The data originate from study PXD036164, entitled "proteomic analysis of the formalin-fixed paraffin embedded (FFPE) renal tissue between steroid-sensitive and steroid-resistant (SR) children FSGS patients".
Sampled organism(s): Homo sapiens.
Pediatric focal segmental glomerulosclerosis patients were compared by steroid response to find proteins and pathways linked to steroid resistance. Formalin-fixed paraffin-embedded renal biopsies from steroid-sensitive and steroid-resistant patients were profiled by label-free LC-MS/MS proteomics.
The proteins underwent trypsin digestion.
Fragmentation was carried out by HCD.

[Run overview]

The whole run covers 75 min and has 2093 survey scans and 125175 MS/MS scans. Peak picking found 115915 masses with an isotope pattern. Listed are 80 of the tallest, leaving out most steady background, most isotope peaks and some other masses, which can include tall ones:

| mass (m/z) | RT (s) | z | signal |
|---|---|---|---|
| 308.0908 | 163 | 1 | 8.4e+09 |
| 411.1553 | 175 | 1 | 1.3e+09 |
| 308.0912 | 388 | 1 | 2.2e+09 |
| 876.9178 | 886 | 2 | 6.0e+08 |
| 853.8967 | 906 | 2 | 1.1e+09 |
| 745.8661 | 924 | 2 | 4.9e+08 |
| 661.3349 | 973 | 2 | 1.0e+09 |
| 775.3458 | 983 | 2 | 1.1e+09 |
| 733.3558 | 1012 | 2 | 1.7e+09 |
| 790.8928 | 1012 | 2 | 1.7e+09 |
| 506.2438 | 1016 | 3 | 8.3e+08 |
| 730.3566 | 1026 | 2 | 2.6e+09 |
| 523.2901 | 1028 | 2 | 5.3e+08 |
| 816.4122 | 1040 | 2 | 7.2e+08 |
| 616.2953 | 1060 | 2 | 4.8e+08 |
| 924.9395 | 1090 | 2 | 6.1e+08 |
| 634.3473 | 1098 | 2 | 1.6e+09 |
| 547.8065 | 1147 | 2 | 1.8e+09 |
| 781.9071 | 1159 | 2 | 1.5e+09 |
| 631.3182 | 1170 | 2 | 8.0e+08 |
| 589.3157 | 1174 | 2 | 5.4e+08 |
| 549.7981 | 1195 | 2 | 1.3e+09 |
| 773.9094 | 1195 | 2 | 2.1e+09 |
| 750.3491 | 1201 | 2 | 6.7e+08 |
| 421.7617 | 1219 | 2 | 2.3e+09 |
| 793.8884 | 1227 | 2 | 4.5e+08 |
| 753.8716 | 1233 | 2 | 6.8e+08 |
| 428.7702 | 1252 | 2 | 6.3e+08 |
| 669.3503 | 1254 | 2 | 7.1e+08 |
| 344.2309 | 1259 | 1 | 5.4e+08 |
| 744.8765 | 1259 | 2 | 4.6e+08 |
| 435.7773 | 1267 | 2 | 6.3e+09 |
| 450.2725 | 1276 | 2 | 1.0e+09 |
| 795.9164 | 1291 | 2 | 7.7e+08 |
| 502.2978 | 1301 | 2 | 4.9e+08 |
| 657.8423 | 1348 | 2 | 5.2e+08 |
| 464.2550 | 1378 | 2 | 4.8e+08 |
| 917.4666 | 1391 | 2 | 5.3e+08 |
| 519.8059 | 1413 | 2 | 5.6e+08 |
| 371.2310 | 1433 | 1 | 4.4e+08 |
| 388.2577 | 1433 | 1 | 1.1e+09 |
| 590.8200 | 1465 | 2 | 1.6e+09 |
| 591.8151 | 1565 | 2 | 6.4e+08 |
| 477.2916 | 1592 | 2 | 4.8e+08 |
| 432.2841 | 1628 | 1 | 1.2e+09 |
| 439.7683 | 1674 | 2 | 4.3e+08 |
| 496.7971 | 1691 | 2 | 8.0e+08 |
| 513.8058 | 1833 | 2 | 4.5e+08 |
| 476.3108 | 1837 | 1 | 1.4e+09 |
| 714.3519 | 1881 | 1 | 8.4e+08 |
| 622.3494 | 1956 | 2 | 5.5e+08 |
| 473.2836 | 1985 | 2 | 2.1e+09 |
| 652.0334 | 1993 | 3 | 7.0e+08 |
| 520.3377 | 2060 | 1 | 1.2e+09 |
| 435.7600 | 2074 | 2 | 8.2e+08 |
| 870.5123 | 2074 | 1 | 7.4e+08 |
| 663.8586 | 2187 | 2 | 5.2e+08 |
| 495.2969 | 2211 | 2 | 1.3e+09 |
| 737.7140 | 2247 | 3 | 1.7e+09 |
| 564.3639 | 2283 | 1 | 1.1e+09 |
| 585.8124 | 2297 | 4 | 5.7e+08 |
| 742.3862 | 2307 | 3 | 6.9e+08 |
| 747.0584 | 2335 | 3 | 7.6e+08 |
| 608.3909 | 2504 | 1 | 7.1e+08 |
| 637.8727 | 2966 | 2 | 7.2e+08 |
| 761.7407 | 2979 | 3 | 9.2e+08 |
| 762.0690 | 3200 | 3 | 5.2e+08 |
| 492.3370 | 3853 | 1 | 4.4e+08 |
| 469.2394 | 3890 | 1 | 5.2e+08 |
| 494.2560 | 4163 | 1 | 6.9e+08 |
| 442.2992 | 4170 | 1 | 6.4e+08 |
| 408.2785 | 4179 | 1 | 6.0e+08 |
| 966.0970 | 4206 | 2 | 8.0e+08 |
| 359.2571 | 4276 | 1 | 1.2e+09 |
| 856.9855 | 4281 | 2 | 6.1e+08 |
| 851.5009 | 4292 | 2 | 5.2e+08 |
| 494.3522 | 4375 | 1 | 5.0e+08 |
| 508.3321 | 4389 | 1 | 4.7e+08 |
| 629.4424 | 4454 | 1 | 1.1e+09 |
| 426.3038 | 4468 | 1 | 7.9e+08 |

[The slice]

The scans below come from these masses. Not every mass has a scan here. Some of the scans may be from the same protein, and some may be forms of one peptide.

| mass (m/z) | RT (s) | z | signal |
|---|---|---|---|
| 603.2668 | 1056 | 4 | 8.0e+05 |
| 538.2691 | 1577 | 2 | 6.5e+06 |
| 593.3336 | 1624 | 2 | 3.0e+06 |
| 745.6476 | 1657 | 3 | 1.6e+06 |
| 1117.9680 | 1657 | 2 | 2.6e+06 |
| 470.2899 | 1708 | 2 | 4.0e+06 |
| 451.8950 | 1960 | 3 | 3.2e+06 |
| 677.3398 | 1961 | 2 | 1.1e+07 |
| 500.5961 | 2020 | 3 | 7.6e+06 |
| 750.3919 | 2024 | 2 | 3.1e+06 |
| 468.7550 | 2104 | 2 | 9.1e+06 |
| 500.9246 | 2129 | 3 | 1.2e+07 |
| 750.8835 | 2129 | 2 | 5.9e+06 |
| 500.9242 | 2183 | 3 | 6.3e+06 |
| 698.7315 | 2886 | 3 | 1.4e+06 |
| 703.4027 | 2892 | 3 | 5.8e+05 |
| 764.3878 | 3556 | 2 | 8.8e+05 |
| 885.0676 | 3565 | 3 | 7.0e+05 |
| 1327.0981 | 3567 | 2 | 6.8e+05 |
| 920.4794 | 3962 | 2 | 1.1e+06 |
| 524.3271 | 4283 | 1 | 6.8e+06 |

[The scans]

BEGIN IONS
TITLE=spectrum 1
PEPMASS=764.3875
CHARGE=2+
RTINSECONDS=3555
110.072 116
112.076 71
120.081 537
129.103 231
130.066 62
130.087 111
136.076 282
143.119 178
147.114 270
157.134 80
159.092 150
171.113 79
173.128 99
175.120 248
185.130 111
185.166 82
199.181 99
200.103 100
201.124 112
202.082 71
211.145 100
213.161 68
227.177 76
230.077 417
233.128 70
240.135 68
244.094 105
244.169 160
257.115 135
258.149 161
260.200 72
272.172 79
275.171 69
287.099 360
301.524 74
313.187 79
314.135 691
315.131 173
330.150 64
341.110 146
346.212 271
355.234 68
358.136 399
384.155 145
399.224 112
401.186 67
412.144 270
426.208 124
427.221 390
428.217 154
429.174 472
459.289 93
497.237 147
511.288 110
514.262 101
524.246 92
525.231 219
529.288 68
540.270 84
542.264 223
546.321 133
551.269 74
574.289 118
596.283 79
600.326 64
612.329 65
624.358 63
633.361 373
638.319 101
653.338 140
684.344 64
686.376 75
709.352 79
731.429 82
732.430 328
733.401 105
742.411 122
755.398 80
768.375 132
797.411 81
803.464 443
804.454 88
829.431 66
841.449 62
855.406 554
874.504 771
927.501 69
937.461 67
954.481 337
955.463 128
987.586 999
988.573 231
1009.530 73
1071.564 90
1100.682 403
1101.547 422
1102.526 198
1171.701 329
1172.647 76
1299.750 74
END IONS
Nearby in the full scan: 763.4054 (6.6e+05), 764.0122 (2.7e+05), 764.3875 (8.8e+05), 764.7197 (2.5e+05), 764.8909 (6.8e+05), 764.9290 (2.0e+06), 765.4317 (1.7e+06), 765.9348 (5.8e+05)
What each peak is:
175.120 → y1 +R
540.270 → y5
653.338 → y6 +L
768.375 → y7 +D
855.406 → y8 +S
954.481 → y9 +V
1101.547 → y10 +F
551.269 → y10(2+)
257.115 → b2 +(fo)-LD
314.135 → b3 +G
427.221 → b4 +L
574.289 → b5 +F
1102.526 → b10
937.461 → y9-17
542.264 → y10-18(2+)
399.224 → a4
110.072 → imm. H
120.081 → imm. F
Plausible peptides: {"(fo)-LDGLFVSDLNGGHR": "90%"}
Source protein: Low-density lipoprotein receptor-related protein 2 (LRP2, P98164)

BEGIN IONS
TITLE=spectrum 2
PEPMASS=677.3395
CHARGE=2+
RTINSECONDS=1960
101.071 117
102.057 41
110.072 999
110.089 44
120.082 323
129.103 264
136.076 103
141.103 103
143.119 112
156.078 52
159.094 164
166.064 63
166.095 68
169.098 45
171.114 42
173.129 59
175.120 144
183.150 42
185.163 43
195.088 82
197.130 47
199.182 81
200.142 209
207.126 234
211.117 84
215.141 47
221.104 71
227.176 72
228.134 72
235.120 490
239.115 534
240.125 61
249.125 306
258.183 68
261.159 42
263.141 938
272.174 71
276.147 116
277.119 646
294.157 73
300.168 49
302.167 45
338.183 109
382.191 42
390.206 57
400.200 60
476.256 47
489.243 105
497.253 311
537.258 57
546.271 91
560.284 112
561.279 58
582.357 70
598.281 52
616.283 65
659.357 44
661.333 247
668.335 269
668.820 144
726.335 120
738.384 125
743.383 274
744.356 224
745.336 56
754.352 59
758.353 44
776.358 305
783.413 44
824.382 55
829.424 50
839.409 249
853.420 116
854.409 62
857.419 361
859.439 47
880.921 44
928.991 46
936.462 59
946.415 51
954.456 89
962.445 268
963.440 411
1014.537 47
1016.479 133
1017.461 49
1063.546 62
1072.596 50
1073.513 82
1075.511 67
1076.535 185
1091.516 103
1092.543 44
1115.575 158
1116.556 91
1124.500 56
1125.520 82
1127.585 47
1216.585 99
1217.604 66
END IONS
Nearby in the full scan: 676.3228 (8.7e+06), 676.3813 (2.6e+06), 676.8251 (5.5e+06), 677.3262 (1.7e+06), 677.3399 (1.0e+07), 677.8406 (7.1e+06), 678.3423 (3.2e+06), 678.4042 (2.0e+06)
What each peak is:
263.141 → y2 +PF
400.200 → y3 +H
497.253 → y4 +P
738.384 → y7 +GAL
853.420 → y8 +D
1016.479 → y9 +Y
1216.585 → y11 +TV
239.115 → b2 +HT
338.183 → b3 +V
616.283 → b5 +YD
857.419 → b8 +GAL
954.456 → b9 +P
1091.516 → b10 +H
546.271 → b10(2+)
382.191 → y3-18
221.104 → b2-18
839.409 → b8-18
936.462 → b9-18
1073.513 → b10-18
537.258 → b10-18(2+)
211.117 → a2
829.424 → a8
668.335 → prec-18(2+)
668.820 → prec-17(2+)
207.126 → int PH-28
235.120 → int PH
110.072 → imm. H
120.082 → imm. F
136.076 → imm. Y
Plausible peptides: {"HTVYDGALPHPF": "99%"}
Source protein: Low-density lipoprotein receptor-related protein 2 (LRP2, P98164)

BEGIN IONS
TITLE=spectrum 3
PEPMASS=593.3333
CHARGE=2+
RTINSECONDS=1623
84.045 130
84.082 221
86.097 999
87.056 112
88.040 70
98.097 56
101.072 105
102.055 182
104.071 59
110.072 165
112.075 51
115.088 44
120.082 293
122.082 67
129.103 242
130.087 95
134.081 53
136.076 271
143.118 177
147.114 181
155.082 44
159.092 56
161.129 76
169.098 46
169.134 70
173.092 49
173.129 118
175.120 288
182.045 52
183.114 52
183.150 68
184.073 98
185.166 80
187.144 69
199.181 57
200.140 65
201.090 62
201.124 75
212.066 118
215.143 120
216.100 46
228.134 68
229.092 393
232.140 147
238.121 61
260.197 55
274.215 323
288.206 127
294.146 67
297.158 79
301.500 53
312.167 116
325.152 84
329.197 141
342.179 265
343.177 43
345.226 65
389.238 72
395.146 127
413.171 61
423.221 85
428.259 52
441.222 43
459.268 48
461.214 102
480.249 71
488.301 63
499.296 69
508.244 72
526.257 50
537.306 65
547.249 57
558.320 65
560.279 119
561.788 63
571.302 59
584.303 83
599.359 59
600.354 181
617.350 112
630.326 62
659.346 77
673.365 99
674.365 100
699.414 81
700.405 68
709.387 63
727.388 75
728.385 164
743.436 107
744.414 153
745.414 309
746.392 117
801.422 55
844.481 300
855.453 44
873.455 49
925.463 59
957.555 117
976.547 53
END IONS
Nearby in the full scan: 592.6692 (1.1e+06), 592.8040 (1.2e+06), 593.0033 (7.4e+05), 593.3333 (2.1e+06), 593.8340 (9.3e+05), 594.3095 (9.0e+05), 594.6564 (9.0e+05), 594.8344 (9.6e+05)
What each peak is: none
Plausible peptides: unknown

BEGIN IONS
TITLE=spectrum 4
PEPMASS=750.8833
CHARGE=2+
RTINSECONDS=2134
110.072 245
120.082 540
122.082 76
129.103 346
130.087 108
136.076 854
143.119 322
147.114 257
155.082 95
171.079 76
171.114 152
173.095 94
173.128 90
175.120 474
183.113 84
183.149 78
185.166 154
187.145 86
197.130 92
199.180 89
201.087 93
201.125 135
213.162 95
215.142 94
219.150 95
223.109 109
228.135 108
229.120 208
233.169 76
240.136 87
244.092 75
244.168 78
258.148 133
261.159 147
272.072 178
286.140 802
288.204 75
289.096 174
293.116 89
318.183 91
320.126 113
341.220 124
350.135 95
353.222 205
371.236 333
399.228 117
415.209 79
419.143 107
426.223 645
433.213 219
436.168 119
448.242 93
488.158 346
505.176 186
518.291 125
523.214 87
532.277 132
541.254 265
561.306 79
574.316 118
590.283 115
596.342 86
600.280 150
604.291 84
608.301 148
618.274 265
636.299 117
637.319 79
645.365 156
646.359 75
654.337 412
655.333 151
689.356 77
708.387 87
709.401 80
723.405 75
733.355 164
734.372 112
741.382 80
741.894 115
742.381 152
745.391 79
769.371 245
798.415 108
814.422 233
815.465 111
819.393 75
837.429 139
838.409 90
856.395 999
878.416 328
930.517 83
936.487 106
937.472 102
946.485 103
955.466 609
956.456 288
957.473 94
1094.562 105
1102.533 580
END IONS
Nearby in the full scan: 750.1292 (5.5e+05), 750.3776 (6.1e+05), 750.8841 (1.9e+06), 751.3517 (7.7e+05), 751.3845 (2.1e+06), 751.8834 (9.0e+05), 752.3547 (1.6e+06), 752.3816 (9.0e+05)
What each peak is:
175.120 → y1 +R
426.223 → y4 +GGH
541.254 → y5 +N(deam)
654.337 → y6 +L
769.371 → y7 +D
856.395 → y8 +S
955.466 → y9 +V
1102.533 → y10 +F
229.120 → b2 +LD
286.140 → b3 +G
399.228 → b4 +L
645.365 → b6 +FV
637.319 → y6-17
201.125 → a2
258.148 → a3
318.183 → int GLF
433.213 → int DGLF
110.072 → imm. H
120.082 → imm. F
Plausible peptides: {"LDGLFVSDLN(deam)GGHR": "99%"}
Source protein: Low-density lipoprotein receptor-related protein 2 (LRP2, P98164)

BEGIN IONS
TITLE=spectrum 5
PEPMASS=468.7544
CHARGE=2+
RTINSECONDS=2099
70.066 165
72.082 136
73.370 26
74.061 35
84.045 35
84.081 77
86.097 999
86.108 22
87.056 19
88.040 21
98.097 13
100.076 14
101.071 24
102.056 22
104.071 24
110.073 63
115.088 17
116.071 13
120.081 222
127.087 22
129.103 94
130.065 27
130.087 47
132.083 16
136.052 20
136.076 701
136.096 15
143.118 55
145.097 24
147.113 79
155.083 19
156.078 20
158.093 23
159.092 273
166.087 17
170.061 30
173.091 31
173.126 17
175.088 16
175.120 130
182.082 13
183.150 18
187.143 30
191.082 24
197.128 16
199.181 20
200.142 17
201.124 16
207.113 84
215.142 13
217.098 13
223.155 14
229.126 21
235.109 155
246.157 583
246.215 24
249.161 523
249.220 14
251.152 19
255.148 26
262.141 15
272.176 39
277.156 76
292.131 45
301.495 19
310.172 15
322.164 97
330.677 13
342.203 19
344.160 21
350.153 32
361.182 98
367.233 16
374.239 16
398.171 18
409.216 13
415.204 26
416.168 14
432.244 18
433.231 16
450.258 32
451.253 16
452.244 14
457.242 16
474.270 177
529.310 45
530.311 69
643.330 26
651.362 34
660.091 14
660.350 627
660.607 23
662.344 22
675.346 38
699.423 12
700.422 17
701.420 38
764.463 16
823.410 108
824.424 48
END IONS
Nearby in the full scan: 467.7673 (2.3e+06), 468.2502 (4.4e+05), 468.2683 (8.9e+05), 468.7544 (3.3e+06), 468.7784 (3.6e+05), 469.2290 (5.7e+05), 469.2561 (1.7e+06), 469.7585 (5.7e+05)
What each peak is:
175.120 → y1 +R
246.157 → y2 +A
361.182 → y3 +D
474.270 → y4 +L
660.350 → y5 +W
330.677 → y5(2+)
823.410 → y6 +Y
277.156 → b2 +LY
158.093 → y1-17
344.160 → y3-17
457.242 → y4-17
322.164 → y5-17(2+)
249.161 → a2
350.153 → int YW
86.097 → imm. L/I
88.040 → imm. D
136.076 → imm. Y
159.092 → imm. W
Plausible peptides: {"LYWLDAR": "99%"}
Source protein: Low-density lipoprotein receptor-related protein 2 (LRP2, P98164)

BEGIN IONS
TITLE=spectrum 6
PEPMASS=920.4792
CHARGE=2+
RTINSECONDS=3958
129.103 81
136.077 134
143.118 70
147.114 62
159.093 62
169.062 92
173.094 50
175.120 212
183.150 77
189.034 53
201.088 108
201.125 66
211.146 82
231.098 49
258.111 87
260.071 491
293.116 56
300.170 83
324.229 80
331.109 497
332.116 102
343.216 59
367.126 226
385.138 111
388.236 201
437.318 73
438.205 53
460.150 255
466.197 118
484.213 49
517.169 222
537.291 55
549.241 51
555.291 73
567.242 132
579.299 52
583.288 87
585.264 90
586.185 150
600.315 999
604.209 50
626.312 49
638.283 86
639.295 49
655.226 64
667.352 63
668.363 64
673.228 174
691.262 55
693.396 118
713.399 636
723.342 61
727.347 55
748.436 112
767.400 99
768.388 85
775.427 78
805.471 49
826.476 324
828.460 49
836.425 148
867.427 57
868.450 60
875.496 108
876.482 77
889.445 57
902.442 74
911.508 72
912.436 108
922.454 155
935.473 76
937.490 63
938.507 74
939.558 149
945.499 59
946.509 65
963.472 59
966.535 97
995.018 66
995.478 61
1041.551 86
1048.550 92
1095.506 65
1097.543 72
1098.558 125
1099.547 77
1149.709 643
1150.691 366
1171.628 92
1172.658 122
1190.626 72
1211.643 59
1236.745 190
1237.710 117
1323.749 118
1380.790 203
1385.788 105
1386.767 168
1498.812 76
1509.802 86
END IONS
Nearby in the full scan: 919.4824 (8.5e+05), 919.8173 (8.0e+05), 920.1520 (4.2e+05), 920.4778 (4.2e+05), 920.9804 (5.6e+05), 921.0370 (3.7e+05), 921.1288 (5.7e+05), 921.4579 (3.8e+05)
What each peak is:
175.120 → y1 +R
388.236 → y3 +NV
600.315 → y5 +PD
713.399 → y6 +L
826.476 → y7 +L
939.558 → y8 +L
1149.709 → y10 +PL
1236.745 → y11 +S
1323.749 → y12 +S
1380.790 → y13 +G
1509.802 → y14 +E
189.034 → b1 +(fo)-C(cam)
260.071 → b2 +A
331.109 → b3 +A
460.150 → b4 +E
517.169 → b5 +G
604.209 → b6 +S
583.288 → y5-17
586.185 → b6-18
673.228 → b7-18
173.094 → int AE-28
183.150 → int PL-28
201.088 → int AE
211.146 → int PL
258.111 → int AEG
324.229 → int PLL
437.318 → int PLLL
Plausible peptides: {"(fo)-C(cam)AAEGSSPLLLLPDNVR": "90%"}
Source protein: Low-density lipoprotein receptor-related protein 2 (LRP2, P98164)

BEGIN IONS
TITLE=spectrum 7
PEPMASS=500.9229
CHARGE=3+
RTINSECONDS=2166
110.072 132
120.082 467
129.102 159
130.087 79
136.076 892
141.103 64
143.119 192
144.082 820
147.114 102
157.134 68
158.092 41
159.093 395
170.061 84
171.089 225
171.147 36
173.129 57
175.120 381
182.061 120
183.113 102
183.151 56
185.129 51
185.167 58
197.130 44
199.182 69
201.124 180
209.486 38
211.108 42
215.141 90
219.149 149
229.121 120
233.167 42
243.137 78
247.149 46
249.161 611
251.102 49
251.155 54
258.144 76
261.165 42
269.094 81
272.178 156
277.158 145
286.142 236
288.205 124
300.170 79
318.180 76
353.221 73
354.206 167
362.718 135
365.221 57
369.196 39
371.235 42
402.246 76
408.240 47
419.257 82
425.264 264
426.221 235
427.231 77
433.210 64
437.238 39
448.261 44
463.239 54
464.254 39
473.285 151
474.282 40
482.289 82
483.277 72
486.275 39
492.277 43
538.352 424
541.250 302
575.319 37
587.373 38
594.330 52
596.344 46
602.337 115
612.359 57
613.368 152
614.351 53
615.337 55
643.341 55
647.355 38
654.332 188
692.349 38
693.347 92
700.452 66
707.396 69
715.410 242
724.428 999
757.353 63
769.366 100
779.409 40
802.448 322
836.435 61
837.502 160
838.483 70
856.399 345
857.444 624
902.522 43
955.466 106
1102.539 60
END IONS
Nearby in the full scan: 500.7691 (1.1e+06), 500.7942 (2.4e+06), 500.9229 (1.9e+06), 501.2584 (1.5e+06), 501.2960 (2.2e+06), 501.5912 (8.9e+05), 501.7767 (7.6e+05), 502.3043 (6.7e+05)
Same neutral mass as scan 4, at another charge. The peaks in common include scan 4's y1, y4, y5, y6, y7, y8, y9 and y10.
What each peak is:
175.120 → y1 +R
369.196 → y3 +GH
426.221 → y4 +G
541.250 → y5 +N(deam)
654.332 → y6 +L
769.366 → y7 +D
856.399 → y8 +S
955.466 → y9 +V
1102.539 → y10 +F
229.121 → b2 +LD
286.142 → b3 +G
158.092 → y1-17
211.108 → b2-18
201.124 → a2
258.144 → a3
433.210 → int DGLF
110.072 → imm. H
120.082 → imm. F
Plausible peptides: {"LDGLFVSDLN(deam)GGHR": "99%"}
Source protein: Low-density lipoprotein receptor-related protein 2 (LRP2, P98164)

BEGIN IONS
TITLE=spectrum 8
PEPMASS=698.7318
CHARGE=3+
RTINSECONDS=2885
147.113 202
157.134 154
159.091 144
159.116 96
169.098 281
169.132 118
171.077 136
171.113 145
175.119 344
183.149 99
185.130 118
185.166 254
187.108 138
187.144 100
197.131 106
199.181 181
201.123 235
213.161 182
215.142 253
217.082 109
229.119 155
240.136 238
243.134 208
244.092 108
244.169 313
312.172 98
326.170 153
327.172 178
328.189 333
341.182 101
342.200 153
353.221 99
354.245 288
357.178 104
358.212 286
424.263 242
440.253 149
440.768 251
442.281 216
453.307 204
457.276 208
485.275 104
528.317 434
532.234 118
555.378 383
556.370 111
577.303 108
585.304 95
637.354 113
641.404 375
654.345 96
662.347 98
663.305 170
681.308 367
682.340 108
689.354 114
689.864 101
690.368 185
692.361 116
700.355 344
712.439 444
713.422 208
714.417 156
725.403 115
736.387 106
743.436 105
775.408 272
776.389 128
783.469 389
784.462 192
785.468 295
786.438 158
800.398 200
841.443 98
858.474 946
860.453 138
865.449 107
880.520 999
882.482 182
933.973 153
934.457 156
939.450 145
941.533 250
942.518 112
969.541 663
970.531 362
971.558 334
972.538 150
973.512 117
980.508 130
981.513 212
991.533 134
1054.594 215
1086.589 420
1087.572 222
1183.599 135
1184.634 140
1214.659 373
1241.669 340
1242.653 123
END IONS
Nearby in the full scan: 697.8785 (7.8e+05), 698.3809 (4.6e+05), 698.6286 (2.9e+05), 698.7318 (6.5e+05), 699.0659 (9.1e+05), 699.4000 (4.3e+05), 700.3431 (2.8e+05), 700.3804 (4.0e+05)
What each peak is:
147.113 → y1 +K
244.169 → y2 +P
358.212 → y3 +N
457.276 → y4 +V
528.317 → y5 +A
641.404 → y6 +I
712.439 → y7 +A
783.469 → y8 +A
880.520 → y9 +P
440.768 → y9(2+)
442.281 → b3 +K(me)WL
743.436 → b6 +IST
858.474 → b7 +D
971.558 → b8 +L
1086.589 → b9 +D
1214.659 → b10 +Q
341.182 → y3-17
440.253 → y4-17
312.172 → b2-17
424.263 → b3-18
841.443 → b7-17
775.408 → b14-17(2+)
860.453 → b16-17(2+)
240.136 → int PAA
353.221 → int PAAI
357.178 → int LDQ
159.091 → imm. W
Plausible peptides: {"K(me)WLISTDLDQPAAIAVNPK": "85%"}
Source protein: Low-density lipoprotein receptor-related protein 2 (LRP2, P98164)

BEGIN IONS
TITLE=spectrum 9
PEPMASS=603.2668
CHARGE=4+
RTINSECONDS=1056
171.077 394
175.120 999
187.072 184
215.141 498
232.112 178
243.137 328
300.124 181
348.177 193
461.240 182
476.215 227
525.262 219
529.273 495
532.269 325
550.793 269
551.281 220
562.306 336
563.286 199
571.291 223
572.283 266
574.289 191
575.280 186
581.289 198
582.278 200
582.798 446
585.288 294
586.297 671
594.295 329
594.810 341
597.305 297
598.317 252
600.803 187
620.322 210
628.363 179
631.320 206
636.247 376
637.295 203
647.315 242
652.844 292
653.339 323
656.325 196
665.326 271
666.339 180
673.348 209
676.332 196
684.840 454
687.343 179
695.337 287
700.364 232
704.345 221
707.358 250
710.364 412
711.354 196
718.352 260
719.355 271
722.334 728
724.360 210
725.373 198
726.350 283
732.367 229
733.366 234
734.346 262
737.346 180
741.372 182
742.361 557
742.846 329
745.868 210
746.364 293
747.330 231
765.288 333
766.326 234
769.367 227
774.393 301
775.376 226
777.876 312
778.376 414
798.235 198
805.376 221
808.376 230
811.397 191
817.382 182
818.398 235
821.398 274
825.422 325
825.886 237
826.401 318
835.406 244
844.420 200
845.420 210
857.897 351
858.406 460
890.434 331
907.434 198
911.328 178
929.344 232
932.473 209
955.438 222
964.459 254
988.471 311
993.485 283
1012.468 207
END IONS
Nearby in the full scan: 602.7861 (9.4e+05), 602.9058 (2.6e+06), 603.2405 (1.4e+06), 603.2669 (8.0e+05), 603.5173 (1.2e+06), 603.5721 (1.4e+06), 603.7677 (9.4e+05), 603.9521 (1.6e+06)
What each peak is: none
Plausible peptides: not identified

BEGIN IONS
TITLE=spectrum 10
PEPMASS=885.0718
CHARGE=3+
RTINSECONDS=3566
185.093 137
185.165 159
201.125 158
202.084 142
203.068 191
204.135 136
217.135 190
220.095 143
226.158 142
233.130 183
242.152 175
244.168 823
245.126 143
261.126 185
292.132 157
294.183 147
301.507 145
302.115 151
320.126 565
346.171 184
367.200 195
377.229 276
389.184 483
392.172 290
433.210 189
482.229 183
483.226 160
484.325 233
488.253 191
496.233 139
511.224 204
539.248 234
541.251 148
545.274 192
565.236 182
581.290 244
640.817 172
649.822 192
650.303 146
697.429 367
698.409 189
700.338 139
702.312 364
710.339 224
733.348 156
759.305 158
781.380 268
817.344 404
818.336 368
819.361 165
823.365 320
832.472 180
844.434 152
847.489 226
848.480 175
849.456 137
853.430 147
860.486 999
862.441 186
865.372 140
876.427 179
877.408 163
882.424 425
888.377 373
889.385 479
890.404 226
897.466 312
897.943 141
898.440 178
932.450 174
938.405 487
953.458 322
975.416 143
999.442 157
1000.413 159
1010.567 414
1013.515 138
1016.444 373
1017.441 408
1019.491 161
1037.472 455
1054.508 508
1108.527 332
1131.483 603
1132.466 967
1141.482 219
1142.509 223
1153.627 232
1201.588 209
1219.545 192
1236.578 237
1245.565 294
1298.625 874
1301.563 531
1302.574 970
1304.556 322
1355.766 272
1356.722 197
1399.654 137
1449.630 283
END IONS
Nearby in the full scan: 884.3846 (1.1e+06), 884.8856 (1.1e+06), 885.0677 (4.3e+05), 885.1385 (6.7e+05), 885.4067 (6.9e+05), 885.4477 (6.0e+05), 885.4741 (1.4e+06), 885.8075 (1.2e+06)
What each peak is:
244.168 → y2 +PK
545.274 → y4 +WD
823.365 → y6 +YD
938.405 → y7 +D
1037.472 → y8 +V
1108.527 → y9 +A
1236.578 → y10 +Q
1141.482 → b9
1304.556 → b10 +Y
226.158 → y2-18
1219.545 → y10-17
877.408 → y14-17(2+)
865.372 → b7-18
Plausible peptides: {"FSEYLQDEEYIQAVDYDWDPK": "90%"}
Source protein: Low-density lipoprotein receptor-related protein 2 (LRP2, P98164)
Further peaks fit a co-eluting peptide: KVDIAGIYPPVTTPFTATAEVDYGK/3 at m/z 885.14, with y2 204.135, y3 367.200, y4 482.229, b7 697.429, y7 781.380, y11 1201.588, b13 1355.766

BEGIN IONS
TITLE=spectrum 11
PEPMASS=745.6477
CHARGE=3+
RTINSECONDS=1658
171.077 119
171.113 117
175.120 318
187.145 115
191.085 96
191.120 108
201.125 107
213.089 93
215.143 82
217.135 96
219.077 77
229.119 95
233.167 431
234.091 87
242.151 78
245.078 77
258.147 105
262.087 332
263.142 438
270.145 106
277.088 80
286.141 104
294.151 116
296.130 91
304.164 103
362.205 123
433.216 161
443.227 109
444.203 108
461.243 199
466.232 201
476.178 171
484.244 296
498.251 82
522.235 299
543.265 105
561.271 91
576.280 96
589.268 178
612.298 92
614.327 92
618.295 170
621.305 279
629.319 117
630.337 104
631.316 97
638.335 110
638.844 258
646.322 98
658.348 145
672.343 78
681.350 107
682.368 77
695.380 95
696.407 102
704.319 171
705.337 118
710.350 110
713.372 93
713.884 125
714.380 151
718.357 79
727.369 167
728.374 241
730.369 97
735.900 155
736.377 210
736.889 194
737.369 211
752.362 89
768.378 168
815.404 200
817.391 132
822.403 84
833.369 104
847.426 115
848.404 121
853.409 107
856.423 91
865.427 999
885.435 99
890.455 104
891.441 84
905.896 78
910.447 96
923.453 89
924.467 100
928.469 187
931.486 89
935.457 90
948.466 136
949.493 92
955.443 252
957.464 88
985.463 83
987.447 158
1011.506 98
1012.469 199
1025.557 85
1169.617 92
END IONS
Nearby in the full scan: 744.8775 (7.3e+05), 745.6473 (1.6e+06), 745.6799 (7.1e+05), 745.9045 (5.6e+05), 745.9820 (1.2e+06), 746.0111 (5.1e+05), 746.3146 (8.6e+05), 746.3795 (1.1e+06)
What each peak is:
362.205 → y3 +SQK
522.235 → y4 +C(cam)
621.305 → y5 +V
768.378 → y6 +F
865.427 → y7 +P
433.216 → y7(2+)
1012.469 → y8 +M(ox)
262.087 → b2 +TC(cam)
476.178 → b4 +VD
589.268 → b5 +I
258.147 → y2-17
848.404 → y7-17
948.466 → y8-64
234.091 → a2
561.271 → a5
Plausible peptides: {"TC(cam)VDIDEC(cam)TEM(ox)PFVC(cam)SQK": "99%"}
Source protein: Low-density lipoprotein receptor-related protein 2 (LRP2, P98164)

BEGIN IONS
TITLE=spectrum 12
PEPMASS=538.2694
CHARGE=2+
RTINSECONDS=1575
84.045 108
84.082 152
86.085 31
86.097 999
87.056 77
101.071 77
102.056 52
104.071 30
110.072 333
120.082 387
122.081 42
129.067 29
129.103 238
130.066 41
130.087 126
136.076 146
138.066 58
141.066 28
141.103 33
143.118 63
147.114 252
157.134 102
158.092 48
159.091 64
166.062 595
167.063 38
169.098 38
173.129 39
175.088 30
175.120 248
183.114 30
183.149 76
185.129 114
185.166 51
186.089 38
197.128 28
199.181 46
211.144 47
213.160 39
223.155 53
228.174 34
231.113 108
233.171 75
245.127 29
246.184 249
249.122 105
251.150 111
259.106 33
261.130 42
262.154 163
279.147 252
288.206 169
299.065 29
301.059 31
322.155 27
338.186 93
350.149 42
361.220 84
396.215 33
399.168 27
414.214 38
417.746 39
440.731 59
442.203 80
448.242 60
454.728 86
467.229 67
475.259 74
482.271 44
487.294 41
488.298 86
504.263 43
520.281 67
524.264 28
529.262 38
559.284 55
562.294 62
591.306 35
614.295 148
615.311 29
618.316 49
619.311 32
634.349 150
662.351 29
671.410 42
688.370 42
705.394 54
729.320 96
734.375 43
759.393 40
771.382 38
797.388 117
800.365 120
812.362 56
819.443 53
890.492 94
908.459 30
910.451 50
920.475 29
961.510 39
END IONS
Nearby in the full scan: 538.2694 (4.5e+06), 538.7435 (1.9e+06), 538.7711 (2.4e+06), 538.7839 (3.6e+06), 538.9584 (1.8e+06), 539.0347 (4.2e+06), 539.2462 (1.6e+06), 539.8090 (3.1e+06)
What each peak is:
147.114 → y1 +K
246.184 → y2 +V
448.242 → y4 +SD
797.388 → y6 +YW
166.062 → b1 +(fo)-H
279.147 → b2 +I
129.103 → y1-18
130.087 → y1-17
228.174 → y2-18
138.066 → a1
251.150 → a2
414.214 → a3
529.262 → prec-18(2+)
84.082 → imm. K-17
86.097 → imm. L/I
110.072 → imm. H
136.076 → imm. Y
159.091 → imm. W
167.063 → b1 M+1
Plausible peptides: {"(fo)-HIYWSDVK": "90%"}
Source protein: Low-density lipoprotein receptor-related protein 2 (LRP2, P98164)

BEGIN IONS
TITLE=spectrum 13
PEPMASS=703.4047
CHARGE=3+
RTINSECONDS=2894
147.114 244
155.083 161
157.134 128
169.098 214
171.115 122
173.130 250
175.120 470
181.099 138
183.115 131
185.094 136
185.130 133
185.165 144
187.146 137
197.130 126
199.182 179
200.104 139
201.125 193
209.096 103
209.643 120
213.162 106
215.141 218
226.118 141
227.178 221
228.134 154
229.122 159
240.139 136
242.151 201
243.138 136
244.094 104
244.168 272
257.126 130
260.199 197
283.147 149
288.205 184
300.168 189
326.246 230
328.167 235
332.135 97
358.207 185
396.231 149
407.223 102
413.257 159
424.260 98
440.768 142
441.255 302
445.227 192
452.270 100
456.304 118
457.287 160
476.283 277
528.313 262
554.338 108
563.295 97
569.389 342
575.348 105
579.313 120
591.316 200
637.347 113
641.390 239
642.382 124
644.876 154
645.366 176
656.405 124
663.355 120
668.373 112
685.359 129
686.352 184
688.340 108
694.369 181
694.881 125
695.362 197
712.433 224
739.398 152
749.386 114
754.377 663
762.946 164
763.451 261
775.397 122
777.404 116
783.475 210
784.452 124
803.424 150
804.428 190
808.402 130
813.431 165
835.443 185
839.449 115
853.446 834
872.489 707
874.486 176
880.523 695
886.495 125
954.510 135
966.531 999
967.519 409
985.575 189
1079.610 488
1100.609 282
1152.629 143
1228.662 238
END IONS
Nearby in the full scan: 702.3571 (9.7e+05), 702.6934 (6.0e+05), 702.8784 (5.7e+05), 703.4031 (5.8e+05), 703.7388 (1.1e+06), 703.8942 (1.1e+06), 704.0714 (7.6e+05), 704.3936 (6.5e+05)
Against scan 8, the neutral mass is about 14.02 Da heavier. The peaks in common include scan 8's y2, y3, y5, y6, y7, y8, y9 and y9(2+). Shifted by that mass: scan 8's b3 to 456.304, b7 to 872.489, b8 to 985.575, b9 to 1100.609, b10 to 1228.662.
What each peak is:
147.114 → y1 +K
244.168 → y2 +P
358.207 → y3 +N
528.313 → y5 +AV
641.390 → y6 +I
712.433 → y7 +A
783.475 → y8 +A
880.523 → y9 +P
440.768 → y9(2+)
456.304 → b3 +K(me2)WL
569.389 → b4 +I
656.405 → b5 +S
872.489 → b7 +TD
985.575 → b8 +L
1100.609 → b9 +D
1228.662 → b10 +Q
663.355 → b11(2+) +P
874.486 → y17-18(2+)
967.519 → y18-18(2+)
413.257 → int WLI
424.260 → int PAAIA
Plausible peptides: {"K(me2)WLISTDLDQPAAIAVNPK": "90%"}
Source protein: Low-density lipoprotein receptor-related protein 2 (LRP2, P98164)

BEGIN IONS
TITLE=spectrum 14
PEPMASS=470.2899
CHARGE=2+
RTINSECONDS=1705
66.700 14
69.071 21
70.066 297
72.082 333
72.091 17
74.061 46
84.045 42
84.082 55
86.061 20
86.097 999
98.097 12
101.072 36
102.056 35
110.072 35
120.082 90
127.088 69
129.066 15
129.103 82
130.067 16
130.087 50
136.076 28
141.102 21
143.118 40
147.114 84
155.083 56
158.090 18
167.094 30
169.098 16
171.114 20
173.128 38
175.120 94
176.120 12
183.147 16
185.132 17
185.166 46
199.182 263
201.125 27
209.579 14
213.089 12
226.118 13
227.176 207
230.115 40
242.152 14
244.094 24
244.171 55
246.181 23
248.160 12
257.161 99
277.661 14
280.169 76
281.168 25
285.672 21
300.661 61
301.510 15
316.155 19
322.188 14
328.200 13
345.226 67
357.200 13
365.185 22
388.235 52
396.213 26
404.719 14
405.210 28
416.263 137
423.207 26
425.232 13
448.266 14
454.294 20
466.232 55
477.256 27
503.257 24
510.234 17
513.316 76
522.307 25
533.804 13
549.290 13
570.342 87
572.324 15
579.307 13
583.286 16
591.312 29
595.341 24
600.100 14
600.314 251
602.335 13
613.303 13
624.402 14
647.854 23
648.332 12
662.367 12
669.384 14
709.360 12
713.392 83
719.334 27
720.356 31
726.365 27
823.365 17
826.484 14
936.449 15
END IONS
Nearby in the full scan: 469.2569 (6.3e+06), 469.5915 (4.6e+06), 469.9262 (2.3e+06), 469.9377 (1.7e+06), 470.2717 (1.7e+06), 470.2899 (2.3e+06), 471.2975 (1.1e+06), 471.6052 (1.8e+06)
Compared with scan 6, the neutral mass is about 900.38 Da lighter. The peaks in common include scan 6's y1, y3, y5, y6 and y7.
What each peak is:
175.120 → y1 +R
388.235 → y3 +NV
503.257 → y4 +D
600.314 → y5 +P
300.661 → y5(2+)
713.392 → y6 +L
357.200 → y6(2+)
826.484 → y7 +L
227.176 → b2 +LL
158.090 → y1-17
257.161 → y2-17
583.286 → y5-17
199.182 → a2
213.089 → int PD
70.066 → imm. P
72.082 → imm. V
86.097 → imm. L/I
Plausible peptides: {"LLLPDNVR": "99%"}
Source protein: Low-density lipoprotein receptor-related protein 2 (LRP2, P98164)

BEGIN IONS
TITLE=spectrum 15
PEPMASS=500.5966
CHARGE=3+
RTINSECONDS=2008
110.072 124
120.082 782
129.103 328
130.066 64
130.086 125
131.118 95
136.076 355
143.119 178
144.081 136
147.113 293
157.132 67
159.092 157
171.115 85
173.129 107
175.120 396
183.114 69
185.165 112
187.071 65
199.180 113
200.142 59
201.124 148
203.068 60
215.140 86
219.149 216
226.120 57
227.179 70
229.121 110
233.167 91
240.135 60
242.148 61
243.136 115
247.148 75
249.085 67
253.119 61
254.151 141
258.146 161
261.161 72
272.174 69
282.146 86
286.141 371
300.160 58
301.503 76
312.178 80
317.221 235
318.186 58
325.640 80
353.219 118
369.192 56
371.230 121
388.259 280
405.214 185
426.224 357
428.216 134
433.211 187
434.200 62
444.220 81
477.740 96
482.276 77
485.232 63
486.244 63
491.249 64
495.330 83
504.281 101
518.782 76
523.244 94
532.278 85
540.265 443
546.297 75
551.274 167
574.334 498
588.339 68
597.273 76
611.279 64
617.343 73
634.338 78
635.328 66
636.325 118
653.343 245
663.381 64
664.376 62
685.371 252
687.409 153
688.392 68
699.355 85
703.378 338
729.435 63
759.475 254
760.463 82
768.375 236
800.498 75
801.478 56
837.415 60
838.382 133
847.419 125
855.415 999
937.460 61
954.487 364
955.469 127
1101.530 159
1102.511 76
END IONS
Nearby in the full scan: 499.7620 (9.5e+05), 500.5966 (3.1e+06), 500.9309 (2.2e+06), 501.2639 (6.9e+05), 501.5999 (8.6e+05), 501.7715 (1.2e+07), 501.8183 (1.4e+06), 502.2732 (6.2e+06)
Compared with scan 7, this peptide measures about 0.98 Da lighter. The peaks in common include that scan's b2, b3, y1 and y4. Moved by the same mass: that scan's y5 to 540.265, y6 to 653.343, y7 to 768.375, y8 to 855.415, y9 to 954.487.
What each peak is:
175.120 → y1 +R
312.178 → y2 +H
426.224 → y4 +GG
540.265 → y5 +N
653.343 → y6 +L
768.375 → y7 +D
855.415 → y8 +S
954.487 → y9 +V
477.740 → y9(2+)
1101.530 → y10 +F
551.274 → y10(2+)
636.325 → y12(2+) +GL
229.121 → b2 +LD
286.141 → b3 +G
546.297 → b5 +LF
847.419 → b8 +VSD
523.244 → y5-17
838.382 → y8-17
937.460 → y9-17
201.124 → a2
258.146 → a3
433.211 → int DGLF
110.072 → imm. H
120.082 → imm. F
Plausible peptides: {"LDGLFVSDLNGGHR": "99%"}
Source protein: Low-density lipoprotein receptor-related protein 2 (LRP2, P98164)

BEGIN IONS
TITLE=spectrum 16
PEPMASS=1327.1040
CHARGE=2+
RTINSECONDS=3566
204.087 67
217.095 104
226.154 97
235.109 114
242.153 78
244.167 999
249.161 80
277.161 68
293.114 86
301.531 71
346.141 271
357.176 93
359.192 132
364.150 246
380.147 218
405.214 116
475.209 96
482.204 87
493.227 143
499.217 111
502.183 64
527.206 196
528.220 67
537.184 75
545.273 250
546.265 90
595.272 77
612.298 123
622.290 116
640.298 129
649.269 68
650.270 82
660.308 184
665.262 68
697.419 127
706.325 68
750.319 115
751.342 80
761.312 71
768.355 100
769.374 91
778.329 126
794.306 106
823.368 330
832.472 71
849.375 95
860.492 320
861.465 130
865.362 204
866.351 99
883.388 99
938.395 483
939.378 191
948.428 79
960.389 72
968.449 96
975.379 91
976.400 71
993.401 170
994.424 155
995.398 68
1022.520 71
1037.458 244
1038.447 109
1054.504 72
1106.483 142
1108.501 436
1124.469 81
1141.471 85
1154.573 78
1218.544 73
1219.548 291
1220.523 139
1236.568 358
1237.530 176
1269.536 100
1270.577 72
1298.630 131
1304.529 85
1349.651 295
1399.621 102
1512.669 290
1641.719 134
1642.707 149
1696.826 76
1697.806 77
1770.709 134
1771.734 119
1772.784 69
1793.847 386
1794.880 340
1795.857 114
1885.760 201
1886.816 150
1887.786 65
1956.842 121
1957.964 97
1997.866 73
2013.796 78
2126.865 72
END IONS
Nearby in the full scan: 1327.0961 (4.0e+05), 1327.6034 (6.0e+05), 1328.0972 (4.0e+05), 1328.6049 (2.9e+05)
Same neutral mass as scan 10, in a different charge state and at about the same time. The peaks in common include that scan's b9, b10, y2, y4, y6, y7, y8 and y10.
What each peak is:
244.167 → y2 +PK
359.192 → y3 +D
545.273 → y4 +W
660.308 → y5 +D
823.368 → y6 +Y
938.395 → y7 +D
1037.458 → y8 +V
1108.501 → y9 +A
1236.568 → y10 +Q
1349.651 → y11 +I
1641.719 → y13 +EY
235.109 → b2 +FS
364.150 → b3 +E
527.206 → b4 +Y
640.298 → b5 +L
768.355 → b6 +Q
883.388 → b7 +D
1141.471 → b9 +EE
1304.529 → b10 +Y
226.154 → y2-18
1218.544 → y10-18
1219.548 → y10-17
217.095 → b2-18
346.141 → b3-18
622.290 → b5-18
751.342 → b6-17
865.362 → b7-18
866.351 → b7-17
994.424 → b8-18
995.398 → b8-17
1399.621 → b11-18
499.217 → a4
293.114 → int EY
357.176 → int LQD
380.147 → int SEY
405.214 → int YLQ
493.227 → int SEYL
502.183 → int QDEE
537.184 → int DEEY
Plausible peptides: {"FSEYLQDEEYIQAVDYDWDPK": "99%"}
Source protein: Low-density lipoprotein receptor-related protein 2 (LRP2, P98164)

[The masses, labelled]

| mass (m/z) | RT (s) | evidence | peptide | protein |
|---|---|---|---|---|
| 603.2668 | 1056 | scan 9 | unknown | - |
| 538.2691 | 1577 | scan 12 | (fo)-HIYWSDVK | LRP2 |
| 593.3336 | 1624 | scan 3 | unknown | - |
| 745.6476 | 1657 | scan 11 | TC(cam)VDIDEC(cam)TEM(ox)PFVC(cam)SQK | LRP2 |
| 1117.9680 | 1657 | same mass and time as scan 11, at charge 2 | TC(cam)VDIDEC(cam)TEM(ox)PFVC(cam)SQK | LRP2 |
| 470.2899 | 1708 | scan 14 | LLLPDNVR | LRP2 |
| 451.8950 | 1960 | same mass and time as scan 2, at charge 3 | HTVYDGALPHPF | LRP2 |
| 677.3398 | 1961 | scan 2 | HTVYDGALPHPF | LRP2 |
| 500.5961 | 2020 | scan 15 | LDGLFVSDLNGGHR | LRP2 |
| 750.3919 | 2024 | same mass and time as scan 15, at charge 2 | LDGLFVSDLNGGHR | LRP2 |
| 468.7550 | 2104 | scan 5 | LYWLDAR | LRP2 |
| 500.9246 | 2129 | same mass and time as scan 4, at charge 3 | LDGLFVSDLN(deam)GGHR | LRP2 |
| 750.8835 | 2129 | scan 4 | LDGLFVSDLN(deam)GGHR | LRP2 |
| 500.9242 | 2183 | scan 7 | LDGLFVSDLN(deam)GGHR | LRP2 |
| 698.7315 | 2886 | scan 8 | K(me)WLISTDLDQPAAIAVNPK | LRP2 |
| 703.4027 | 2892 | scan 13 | K(me2)WLISTDLDQPAAIAVNPK | LRP2 |
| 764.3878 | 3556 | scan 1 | (fo)-LDGLFVSDLNGGHR | LRP2 |
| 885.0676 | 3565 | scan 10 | FSEYLQDEEYIQAVDYDWDPK | LRP2 |
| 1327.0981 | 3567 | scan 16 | FSEYLQDEEYIQAVDYDWDPK | LRP2 |
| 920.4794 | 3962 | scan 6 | (fo)-C(cam)AAEGSSPLLLLPDNVR | LRP2 |
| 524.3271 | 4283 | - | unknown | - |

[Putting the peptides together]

- Scans 1, 2, 4, 5, 6, 7, 8, 10, 11, 12, 13, 14, 15 and 16: 9 peptides of Low-density lipoprotein receptor-related protein 2 (LRP2, P98164). These scans cover residues 3149-3166, 3284-3304, 3400-3411, 4047-4063, 4074-4094, 4155-4162 and 4177-4195 of its 4655 residues.